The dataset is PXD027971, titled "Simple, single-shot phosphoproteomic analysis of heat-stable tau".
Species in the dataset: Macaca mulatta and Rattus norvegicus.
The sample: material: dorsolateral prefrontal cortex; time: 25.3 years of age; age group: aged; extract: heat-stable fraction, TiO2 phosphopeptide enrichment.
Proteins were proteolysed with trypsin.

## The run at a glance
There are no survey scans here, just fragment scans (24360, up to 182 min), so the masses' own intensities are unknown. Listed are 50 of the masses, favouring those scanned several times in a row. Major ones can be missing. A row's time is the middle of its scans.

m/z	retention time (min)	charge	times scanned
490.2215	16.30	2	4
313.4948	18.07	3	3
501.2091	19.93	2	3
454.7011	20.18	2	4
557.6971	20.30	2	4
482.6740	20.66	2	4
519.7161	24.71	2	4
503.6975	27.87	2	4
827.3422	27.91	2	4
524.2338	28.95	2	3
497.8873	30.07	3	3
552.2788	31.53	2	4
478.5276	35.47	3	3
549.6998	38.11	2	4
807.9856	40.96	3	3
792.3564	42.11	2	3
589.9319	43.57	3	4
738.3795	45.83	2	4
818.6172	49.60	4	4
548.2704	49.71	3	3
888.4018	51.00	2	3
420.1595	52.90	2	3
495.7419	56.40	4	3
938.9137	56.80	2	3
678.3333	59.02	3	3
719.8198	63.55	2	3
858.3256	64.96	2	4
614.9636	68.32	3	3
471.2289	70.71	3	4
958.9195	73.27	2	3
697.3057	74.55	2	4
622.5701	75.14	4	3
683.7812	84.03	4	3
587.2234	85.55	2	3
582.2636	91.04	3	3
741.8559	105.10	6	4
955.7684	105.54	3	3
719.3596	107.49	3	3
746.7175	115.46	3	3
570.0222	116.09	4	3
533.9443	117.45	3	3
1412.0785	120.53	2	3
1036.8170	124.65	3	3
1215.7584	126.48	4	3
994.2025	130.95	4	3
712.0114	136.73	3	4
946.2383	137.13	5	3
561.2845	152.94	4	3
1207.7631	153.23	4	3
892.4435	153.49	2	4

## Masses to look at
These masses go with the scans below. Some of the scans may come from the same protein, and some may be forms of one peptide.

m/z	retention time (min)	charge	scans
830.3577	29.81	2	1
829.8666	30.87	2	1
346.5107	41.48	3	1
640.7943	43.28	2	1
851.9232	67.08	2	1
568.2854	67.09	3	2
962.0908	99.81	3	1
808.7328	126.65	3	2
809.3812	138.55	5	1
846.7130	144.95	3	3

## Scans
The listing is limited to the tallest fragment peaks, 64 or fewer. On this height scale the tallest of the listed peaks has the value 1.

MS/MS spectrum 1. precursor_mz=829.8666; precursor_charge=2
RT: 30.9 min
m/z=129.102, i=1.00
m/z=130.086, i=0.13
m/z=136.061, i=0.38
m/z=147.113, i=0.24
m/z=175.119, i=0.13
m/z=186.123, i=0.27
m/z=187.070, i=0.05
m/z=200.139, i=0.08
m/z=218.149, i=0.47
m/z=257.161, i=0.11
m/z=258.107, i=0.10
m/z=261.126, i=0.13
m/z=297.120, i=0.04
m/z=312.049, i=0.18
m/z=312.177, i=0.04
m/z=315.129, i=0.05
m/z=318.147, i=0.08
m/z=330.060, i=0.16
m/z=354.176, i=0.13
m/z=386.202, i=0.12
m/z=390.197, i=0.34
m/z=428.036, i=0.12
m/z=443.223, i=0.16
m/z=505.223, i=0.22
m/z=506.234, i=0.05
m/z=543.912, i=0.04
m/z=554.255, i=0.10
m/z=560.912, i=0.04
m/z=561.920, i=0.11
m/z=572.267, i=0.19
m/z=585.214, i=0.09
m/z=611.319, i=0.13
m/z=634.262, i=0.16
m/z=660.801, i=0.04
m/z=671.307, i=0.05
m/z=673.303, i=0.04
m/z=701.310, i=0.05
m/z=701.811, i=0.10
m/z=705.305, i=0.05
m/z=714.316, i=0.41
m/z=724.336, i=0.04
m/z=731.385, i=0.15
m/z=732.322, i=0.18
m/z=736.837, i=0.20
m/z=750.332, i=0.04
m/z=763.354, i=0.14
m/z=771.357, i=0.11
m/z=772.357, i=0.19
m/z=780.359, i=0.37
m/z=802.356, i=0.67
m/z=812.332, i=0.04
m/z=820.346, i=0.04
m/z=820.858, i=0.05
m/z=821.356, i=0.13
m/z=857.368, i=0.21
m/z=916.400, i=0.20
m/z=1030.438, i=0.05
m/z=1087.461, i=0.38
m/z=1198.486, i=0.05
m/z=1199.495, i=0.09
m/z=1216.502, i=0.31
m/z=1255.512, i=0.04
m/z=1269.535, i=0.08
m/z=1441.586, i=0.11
Rank 1: ADAGKDANNPAEDGDAK
P(correct): 0.99
Peak annotations: y1-H2O at 129.102; y1-NH3 at 130.086; y1 at 147.113; int. GK at 186.123; b2 at 187.070; y2-H2O at 200.139; y2 at 218.149; int. AGK at 257.161; b3 at 258.107; b4-H2O at 297.120; b4 at 315.129; y4 at 390.197; b5 at 443.223; y5 at 505.223; int. PAEDGD at 585.214; y6 at 634.262; y14++ at 701.310; y7 at 705.305; y15++ at 736.837; y8 at 802.356; parent-H2O++ at 820.858; parent-NH3++ at 821.356; b9 at 857.368; y9 at 916.400; y10 at 1030.438; y12-H2O at 1198.486; y12 at 1216.502; b13 at 1269.535; b15 at 1441.586

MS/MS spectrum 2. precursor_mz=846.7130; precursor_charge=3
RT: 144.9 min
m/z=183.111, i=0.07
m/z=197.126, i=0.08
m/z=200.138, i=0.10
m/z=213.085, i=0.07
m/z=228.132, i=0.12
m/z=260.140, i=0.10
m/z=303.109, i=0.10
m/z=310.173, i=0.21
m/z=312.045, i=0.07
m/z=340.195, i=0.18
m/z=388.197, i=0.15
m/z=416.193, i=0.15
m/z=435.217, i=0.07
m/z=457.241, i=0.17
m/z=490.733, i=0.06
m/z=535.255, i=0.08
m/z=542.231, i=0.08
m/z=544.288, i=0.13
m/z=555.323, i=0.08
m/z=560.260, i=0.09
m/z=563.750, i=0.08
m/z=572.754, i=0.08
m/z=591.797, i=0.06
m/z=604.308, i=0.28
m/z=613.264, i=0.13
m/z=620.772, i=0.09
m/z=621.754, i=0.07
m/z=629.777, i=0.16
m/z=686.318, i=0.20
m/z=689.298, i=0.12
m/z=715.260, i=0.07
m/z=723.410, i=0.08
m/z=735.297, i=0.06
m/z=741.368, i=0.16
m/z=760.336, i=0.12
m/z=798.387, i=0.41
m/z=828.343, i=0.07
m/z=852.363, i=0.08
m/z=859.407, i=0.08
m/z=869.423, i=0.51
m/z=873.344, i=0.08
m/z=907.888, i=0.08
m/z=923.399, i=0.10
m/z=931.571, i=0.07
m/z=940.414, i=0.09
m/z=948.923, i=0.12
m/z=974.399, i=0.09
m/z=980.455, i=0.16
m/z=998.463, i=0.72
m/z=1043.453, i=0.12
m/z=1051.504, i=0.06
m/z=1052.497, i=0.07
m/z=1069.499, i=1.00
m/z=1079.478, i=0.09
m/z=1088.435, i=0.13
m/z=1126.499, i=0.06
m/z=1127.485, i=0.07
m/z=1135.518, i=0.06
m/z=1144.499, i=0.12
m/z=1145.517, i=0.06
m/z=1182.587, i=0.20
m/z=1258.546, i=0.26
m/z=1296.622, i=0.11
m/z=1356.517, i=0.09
Rank 1: GIGGMKPSMS(+79.97)DTNLAEAGHFFYK
P(correct): 0.80
Alternatives: GIGGMKPS(+79.97)MSDTNLAEAGHFFYK (0.10)
The fragments leave the site open.
Peak annotations, assuming the first: a3 at 200.138; b3 at 228.132; int. MK at 260.140; y2 at 310.173; a5 at 388.197; b5 at 416.193; y7++ at 435.217; y3 at 457.241; y8-H2O++ at 490.733; y9++ at 535.255; b6 at 544.288; b12-H3PO4++ at 572.754; y10++ at 591.797; y4 at 604.308; b13-H3PO4++ at 629.777; b14-H3PO4++ at 686.318; b14++ at 735.297; y5 at 741.368; y6 at 798.387; b9 at 859.407; y7 at 869.423; y17-H3PO4++ at 948.923; y8-H2O at 980.455; y8 at 998.463; b11-H3PO4 at 1043.453; y9-H2O at 1051.504; y9 at 1069.499; y19++ at 1127.485; y21-H3PO4++ at 1135.518; b12-H3PO4 at 1144.499; y10 at 1182.587; b13-H3PO4 at 1258.546; y11 at 1296.622; b13 at 1356.517

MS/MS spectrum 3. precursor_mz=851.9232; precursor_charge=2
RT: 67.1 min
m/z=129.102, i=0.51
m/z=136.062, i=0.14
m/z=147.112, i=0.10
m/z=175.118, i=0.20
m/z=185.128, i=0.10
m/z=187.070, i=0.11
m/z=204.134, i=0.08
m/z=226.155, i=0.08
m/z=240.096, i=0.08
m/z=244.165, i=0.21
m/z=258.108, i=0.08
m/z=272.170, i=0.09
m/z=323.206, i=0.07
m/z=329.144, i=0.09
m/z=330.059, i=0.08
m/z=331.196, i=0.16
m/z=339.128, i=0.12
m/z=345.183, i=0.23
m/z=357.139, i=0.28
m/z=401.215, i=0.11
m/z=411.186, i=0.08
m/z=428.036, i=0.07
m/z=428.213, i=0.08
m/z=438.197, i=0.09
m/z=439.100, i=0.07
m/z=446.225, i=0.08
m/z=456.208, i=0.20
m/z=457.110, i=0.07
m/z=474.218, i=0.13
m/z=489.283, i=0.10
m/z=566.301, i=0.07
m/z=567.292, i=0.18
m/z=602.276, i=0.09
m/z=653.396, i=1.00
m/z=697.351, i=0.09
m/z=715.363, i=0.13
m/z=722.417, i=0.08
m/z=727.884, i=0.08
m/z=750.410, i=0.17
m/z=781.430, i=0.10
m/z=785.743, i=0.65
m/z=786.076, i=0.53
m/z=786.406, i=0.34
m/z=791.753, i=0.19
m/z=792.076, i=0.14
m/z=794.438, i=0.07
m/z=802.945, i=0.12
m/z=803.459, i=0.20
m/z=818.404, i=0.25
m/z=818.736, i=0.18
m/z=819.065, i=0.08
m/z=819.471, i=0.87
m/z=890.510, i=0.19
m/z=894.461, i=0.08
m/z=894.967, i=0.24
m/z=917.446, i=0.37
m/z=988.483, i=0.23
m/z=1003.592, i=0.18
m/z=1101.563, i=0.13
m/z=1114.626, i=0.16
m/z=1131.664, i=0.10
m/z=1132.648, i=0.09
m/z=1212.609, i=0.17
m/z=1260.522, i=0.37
Rank 1: ADSTVQLAPS(+79.97)PPKSPK
P(correct): 0.99
Peak annotations: y1-H2O at 129.102; y1 at 147.112; int. LA at 185.128; b2 at 187.070; y2-H2O at 226.155; y2 at 244.165; int. PPK at 323.206; y3 at 331.196; b4-H2O at 357.139; a5 at 446.225; b5-H2O at 456.208; b5 at 474.218; b6 at 602.276; y6 at 653.396; b7-H2O at 697.351; b7 at 715.363; y7-H3PO4 at 722.417; y8-H3PO4 at 819.471; y9-H3PO4 at 890.510; y8 at 917.446; y9 at 988.483; y10-H3PO4 at 1003.592; y10 at 1101.563

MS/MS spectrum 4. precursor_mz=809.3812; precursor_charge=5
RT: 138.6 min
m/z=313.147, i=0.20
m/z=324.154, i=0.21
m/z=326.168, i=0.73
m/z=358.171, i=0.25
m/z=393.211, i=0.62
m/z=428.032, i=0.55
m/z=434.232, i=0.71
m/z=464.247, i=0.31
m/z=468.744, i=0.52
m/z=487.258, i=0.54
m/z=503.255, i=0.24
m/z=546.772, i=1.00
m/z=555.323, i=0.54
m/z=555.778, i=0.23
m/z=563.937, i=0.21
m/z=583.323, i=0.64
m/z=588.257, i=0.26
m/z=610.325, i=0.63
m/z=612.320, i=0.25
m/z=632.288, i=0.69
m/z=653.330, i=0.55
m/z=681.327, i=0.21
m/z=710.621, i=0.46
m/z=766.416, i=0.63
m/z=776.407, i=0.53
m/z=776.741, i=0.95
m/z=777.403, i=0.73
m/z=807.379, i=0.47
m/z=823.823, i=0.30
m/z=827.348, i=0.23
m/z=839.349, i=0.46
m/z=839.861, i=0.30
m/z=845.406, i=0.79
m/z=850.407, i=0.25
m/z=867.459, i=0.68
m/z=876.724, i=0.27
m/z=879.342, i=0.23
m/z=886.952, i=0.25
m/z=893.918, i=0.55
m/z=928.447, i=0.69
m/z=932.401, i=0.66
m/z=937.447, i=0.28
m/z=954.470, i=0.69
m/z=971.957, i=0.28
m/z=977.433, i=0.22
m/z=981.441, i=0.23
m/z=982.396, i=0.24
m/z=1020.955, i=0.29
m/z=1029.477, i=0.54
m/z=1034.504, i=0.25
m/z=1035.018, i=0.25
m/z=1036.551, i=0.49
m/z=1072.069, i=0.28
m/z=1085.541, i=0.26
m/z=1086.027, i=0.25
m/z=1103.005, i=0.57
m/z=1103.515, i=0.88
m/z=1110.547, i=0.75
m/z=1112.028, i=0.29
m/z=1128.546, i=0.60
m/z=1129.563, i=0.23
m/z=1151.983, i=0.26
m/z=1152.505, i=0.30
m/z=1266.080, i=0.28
Rank 1: RPPSQSLTSSSLSSPDIFDSPS(+79.97)PEEDKEEHISLAHR
P(correct): 0.60
Alternatives: RPPSQSLTSSSLSSPDIFDS(+79.97)PSPEEDKEEHISLAHR (0.30)
The fragments leave the site open.
Peak annotations, assuming the first: int. PSQ at 313.147; int. PDI at 326.168; b8++ at 434.232; b9-H2O++ at 468.744; b11-H2O++ at 555.778; y14+++ at 563.937; y5 at 583.323; int. PDIFD at 588.257; y10++ at 610.325; b12-H2O++ at 612.320; b6 at 653.330; b7 at 766.416; y14++ at 845.406; b8 at 867.459; y22+++ at 876.724; y16-H3PO4++ at 928.447; b9-NH3 at 937.447; y17-H3PO4++ at 971.957; y16++ at 977.433; y17++ at 1020.955; y18-H3PO4++ at 1029.477; y19-H3PO4++ at 1103.005; y19-H3PO4++ isotope at 1103.515; b11-H2O at 1110.547; b11 at 1128.546; y19++ at 1151.983; y21++ at 1266.080

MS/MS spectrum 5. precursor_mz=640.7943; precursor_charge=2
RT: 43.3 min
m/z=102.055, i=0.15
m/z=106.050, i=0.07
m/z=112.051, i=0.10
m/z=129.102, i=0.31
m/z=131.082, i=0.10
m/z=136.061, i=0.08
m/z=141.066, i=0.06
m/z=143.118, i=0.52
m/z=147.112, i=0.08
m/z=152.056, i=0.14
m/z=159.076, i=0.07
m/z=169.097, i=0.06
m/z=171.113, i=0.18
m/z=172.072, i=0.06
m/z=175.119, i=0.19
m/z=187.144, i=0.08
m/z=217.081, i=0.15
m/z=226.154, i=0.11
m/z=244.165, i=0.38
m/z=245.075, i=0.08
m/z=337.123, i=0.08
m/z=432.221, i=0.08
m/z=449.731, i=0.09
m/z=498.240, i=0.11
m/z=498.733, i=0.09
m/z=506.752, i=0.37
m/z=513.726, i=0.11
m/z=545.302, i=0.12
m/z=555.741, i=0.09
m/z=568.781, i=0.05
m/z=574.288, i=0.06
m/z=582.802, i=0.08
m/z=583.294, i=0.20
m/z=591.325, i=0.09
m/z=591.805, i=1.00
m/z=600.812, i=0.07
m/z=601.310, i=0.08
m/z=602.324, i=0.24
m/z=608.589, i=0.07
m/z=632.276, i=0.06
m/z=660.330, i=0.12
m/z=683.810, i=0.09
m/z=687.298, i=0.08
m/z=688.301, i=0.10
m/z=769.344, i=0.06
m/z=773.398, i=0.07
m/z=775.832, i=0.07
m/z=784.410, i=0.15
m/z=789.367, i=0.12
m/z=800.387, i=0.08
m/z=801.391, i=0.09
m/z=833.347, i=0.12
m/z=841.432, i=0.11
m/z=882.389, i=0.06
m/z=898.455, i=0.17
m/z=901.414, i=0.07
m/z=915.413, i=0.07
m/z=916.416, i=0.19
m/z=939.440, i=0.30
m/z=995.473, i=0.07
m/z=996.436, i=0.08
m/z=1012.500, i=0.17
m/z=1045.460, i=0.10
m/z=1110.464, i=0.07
Rank 1: GINGGPSRMS(+79.97)PK
P(correct): 0.90
Alternatives: GINGGPS(+79.97)RMSPK (0.05)
The fragments leave the site open.
Peak annotations, assuming the first: y1-H2O at 129.102; a2 at 143.118; y1 at 147.112; b2 at 171.113; int. NG at 172.072; y2-H2O at 226.154; y2 at 244.165; y9-H3PO4++ at 449.731; y10-H3PO4++ at 506.752; y10++ at 555.741; parent-H3PO4++ at 591.805; parent-NH3++ at 632.276; y7-H3PO4 at 784.410; y8-H3PO4 at 841.432; y7 at 882.389; y9-H3PO4 at 898.455; b10-H3PO4 at 939.440; y9 at 996.436; y10-H3PO4 at 1012.500

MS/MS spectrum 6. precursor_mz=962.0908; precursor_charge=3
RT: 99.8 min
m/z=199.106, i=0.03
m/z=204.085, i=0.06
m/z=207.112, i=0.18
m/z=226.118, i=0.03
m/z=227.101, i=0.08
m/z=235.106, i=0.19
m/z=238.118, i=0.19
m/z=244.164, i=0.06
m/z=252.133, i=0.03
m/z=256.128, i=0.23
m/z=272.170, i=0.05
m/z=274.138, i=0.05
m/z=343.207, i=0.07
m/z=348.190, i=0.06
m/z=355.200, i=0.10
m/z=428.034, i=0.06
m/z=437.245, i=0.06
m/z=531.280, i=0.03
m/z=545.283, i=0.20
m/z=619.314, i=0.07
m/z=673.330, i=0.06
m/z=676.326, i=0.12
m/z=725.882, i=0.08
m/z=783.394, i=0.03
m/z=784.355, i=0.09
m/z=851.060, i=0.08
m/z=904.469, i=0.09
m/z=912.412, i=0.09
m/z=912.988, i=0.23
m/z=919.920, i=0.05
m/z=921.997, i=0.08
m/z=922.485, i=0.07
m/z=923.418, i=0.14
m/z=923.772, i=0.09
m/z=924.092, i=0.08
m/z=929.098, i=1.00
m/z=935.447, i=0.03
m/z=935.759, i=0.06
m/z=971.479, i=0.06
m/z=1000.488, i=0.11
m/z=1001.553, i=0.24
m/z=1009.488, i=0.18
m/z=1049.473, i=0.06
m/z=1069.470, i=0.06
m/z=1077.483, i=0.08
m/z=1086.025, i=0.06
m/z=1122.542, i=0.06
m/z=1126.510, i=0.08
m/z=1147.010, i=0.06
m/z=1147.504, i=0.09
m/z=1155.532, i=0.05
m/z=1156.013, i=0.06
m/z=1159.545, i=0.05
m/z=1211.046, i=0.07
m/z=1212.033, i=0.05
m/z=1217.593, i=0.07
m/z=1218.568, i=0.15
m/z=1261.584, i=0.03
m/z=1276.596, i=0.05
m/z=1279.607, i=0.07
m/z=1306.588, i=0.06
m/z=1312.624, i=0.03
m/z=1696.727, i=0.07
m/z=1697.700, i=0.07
Rank 1: AYLQGVAEDRDYMS(+79.97)DSEVSSTRPAR as its M+1 isotope
P(correct): 0.90
Peak annotations: a2 at 207.112; b2 at 235.106; int. VSS-H2O at 256.128; int. VSS at 274.138; y3 at 343.207; b3 at 348.190; y8++ at 437.245; y10++ at 545.283; y14-H3PO4++ at 784.355; y16-H3PO4++ at 919.920; parent-H3PO4+++ at 929.098; b11 at 1218.568; b15-H3PO4 at 1696.727

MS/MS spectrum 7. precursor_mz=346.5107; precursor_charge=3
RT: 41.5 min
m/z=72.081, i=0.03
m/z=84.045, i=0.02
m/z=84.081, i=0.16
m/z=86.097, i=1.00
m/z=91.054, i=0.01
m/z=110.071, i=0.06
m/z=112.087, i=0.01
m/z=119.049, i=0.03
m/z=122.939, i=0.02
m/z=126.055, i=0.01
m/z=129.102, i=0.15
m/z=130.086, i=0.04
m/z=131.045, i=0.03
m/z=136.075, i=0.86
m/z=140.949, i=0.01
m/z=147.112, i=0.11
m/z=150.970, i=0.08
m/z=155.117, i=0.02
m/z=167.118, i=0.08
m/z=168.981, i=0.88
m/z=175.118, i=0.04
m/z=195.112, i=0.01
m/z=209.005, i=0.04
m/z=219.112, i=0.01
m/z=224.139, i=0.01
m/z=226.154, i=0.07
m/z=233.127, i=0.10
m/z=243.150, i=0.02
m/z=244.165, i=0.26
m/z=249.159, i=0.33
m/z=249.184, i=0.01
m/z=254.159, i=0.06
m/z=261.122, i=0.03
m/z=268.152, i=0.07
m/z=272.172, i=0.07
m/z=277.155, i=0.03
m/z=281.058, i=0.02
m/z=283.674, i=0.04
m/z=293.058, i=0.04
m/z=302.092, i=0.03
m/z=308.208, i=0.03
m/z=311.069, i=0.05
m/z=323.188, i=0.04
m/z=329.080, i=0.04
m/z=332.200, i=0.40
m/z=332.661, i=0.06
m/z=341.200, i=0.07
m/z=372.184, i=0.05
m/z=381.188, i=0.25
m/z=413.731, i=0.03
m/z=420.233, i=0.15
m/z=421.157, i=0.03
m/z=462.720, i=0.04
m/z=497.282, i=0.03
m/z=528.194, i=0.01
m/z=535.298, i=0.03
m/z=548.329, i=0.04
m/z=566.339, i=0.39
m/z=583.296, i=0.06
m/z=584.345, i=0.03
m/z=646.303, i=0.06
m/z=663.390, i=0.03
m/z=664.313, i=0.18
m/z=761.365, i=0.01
Rank 1: IYPPRS(+79.97)PK
P(correct): 0.99
Peak annotations: Imm-K-NH3 at 84.081; Imm-L/I at 86.097; Imm-R-NH3 at 112.087; y1-H2O at 129.102; y1-NH3 at 130.086; Imm-Y at 136.075; y1 at 147.112; int. PP-CO at 167.118; int. PP at 195.112; y2-H2O at 226.154; int. YP-CO at 233.127; y2 at 244.165; a2 at 249.159; int. PR at 254.159; int. YP at 261.122; b2 at 277.155; y5-H3PO4++ at 283.674; y6-H3PO4++ at 332.200; y5++ at 332.661; y6-H2O++ at 372.184; y6++ at 381.188; y7-H3PO4++ at 413.731; int. PRS(+79.97) at 421.157; y7++ at 462.720; y5-H3PO4 at 566.339; y5-H2O at 646.303; y6-H3PO4 at 663.390; y5 at 664.313; y6 at 761.365

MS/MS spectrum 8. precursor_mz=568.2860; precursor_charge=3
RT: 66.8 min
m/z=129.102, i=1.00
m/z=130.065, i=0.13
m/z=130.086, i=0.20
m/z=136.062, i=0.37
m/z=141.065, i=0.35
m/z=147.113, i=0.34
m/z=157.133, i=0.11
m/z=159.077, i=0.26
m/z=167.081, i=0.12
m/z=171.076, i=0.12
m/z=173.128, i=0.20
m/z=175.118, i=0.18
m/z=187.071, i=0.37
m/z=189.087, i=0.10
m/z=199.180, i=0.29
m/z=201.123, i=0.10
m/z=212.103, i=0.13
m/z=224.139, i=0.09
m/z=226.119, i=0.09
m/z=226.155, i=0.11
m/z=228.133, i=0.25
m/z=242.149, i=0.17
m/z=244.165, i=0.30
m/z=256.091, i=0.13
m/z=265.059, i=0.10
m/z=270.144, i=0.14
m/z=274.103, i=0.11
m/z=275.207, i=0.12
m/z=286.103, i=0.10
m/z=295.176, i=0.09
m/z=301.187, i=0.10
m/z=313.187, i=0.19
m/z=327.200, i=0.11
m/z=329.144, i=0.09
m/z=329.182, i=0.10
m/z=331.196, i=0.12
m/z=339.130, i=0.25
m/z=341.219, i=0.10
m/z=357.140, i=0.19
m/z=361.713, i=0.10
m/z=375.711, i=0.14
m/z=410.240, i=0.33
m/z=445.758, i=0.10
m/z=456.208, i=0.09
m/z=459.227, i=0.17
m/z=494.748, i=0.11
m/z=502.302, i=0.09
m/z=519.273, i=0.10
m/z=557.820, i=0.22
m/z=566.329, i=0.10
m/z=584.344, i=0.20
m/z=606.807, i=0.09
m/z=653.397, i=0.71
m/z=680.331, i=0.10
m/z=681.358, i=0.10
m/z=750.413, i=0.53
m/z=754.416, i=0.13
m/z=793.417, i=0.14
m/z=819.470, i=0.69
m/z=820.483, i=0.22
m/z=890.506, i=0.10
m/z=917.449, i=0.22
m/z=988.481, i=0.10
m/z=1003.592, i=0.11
Same neutral mass as scan 3, in a different charge state and at about the same time. The peaks in common include that scan's b2, y1, y2, y3, y6, y8 and y9.
Rank 1: ADSTVQLAPS(+79.97)PPKSPK
P(correct): 0.99
Peak annotations: y1-H2O at 129.102; y1-NH3 at 130.086; y1 at 147.113; a2 at 159.077; int. ST-H2O at 171.076; int. TV-CO at 173.128; b2 at 187.071; int. ST at 189.087; int. TV at 201.123; y2-H2O at 226.155; int. VQ at 228.133; int. QL at 242.149; y2 at 244.165; b3-H2O at 256.091; int. PS(+79.97) at 265.059; b3 at 274.103; y3-H2O at 313.187; y6++ at 327.200; int. TVQ at 329.182; y3 at 331.196; int. VQL at 341.219; b4-H2O at 357.140; y7-H3PO4++ at 361.713; y8-H3PO4++ at 410.240; y9-H3PO4++ at 445.758; b5-H2O at 456.208; y8++ at 459.227; y9++ at 494.748; y10-H3PO4++ at 502.302; y11-H3PO4++ at 566.329; y11-NH3++ at 606.807; y6 at 653.397; b14-H3PO4++ at 681.358; y8-H3PO4 at 819.470; y9-H3PO4 at 890.506; y8 at 917.449; y9 at 988.481; y10-H3PO4 at 1003.592

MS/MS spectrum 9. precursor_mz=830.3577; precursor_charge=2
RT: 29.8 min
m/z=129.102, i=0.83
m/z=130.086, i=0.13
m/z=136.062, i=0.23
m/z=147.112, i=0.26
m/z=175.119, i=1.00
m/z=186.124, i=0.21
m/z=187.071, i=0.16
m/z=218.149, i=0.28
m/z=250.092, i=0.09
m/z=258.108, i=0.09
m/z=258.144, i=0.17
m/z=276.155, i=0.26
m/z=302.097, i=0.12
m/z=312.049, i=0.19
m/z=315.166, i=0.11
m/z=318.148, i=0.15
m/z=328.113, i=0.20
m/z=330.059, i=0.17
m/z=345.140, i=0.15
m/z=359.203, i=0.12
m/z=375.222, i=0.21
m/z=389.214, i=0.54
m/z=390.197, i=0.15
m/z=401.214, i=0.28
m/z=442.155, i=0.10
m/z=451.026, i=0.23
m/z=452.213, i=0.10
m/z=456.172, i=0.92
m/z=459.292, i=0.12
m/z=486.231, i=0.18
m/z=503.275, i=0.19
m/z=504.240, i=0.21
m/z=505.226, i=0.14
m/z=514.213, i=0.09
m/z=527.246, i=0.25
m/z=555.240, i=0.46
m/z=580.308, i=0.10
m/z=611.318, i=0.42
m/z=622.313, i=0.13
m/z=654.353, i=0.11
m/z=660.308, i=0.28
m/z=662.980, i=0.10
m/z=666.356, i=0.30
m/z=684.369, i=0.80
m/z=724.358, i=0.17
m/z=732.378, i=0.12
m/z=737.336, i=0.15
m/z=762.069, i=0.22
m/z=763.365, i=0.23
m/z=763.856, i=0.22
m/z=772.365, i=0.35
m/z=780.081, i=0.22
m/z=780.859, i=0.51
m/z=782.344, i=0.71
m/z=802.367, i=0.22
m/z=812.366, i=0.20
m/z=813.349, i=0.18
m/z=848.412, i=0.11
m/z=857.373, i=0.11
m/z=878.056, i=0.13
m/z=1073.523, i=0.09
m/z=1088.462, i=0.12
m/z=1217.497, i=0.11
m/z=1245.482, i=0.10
Rank 1: ADAGKDAN(+0.98)NPAEDGDAK
P(correct): 0.45
Alternatives: ADAGKDANN(+0.98)PAEDGDAK (0.25)
The fragments leave the site open.
Peak annotations, assuming the first: y1-H2O at 129.102; y1-NH3 at 130.086; y1 at 147.112; b2 at 187.071; y2 at 218.149; b3 at 258.108; y3-H2O at 315.166; y4 at 390.197; y5 at 505.226; y12 at 1217.497

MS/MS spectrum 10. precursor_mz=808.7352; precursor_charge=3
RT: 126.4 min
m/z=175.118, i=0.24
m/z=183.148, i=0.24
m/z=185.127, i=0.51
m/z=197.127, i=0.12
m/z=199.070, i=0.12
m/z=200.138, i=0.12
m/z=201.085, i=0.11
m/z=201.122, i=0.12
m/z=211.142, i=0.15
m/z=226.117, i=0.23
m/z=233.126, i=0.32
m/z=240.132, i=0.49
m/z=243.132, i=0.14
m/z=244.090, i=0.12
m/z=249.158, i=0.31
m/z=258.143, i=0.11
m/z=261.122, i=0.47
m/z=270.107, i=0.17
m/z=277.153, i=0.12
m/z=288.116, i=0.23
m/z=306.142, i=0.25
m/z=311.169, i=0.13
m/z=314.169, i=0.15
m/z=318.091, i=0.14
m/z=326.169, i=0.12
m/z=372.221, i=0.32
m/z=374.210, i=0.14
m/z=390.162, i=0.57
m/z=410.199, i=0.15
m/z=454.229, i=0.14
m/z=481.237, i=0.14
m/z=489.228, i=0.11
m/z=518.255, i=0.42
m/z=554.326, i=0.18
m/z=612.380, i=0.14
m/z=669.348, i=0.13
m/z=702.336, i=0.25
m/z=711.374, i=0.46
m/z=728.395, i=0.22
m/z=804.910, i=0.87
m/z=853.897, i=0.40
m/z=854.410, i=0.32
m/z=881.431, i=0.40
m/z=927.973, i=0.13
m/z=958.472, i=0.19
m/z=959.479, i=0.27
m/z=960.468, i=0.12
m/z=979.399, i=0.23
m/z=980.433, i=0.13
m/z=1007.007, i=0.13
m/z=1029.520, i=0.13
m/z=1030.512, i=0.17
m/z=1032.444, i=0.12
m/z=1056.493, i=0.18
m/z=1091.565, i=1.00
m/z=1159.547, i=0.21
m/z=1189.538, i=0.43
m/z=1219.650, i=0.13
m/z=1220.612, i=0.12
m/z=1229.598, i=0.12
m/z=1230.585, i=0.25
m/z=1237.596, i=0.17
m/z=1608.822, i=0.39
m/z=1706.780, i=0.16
Rank 1: ALESAFVPYEKPLPDDIS(+79.97)PQK
P(correct): 0.90
Peak annotations: b2 at 185.127; y2-NH3 at 258.143; int. ESA-H2O at 270.107; int. ESA at 288.116; int. SAF at 306.142; b3 at 314.169; int. LPD at 326.169; y3 at 372.221; int. PYE at 390.162; b5-H2O at 454.229; int. VPYE at 489.228; int. PYEK at 518.255; y5-H3PO4 at 554.326; y6-H3PO4 at 669.348; int. PYEKPL at 728.395; y14-H3PO4++ at 804.910; y14++ at 853.897; y8-H3PO4 at 881.431; y16-H3PO4++ at 927.973; b9-H2O at 960.468; y8 at 979.399; y18-H3PO4++ at 1007.007; y10-H3PO4 at 1091.565; y10 at 1189.538; y11-H3PO4 at 1219.650; y14-H3PO4 at 1608.822; y14 at 1706.780

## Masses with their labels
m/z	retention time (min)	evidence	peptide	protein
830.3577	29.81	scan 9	ADAGKDAN(+0.98)NPAEDGDAK (only a guess)	Hmgn2, if the peptide is right
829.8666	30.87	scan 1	ADAGKDANNPAEDGDAK	Hmgn2
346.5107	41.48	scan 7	IYPPRS(+79.97)PK	ATXN2L
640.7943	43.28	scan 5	GINGGPSRMS(+79.97)PK (site uncertain)	ATXN2L
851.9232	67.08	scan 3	ADSTVQLAPS(+79.97)PPKSPK	PCLO
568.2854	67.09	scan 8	ADSTVQLAPS(+79.97)PPKSPK	PCLO
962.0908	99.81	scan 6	AYLQGVAEDRDYMS(+79.97)DSEVSSTRPAR as its M+1 isotope	PCLO
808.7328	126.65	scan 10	ALESAFVPYEKPLPDDIS(+79.97)PQK	PCLO
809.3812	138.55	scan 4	RPPSQSLTSSSLSSPDIFDSPS(+79.97)PEEDKEEHISLAHR (site uncertain)	SH3KBP1
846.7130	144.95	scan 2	GIGGMKPSMS(+79.97)DTNLAEAGHFFYK (site uncertain)	PCLO

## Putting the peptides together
- Scans 2, 3, 6, 8 and 10: 4 peptides of Protein piccolo (PCLO, F7HKA9). These scans cover residues 2964-2986, 3584-3599, 3613-3633 and 3800-3824 of its 5181 residues.
- Scans 5 and 7: 2 peptides of Ataxin 2 like (ATXN2L, A0A5F8AD48). These scans cover residues 402-413 and 446-453 of its 1099 residues.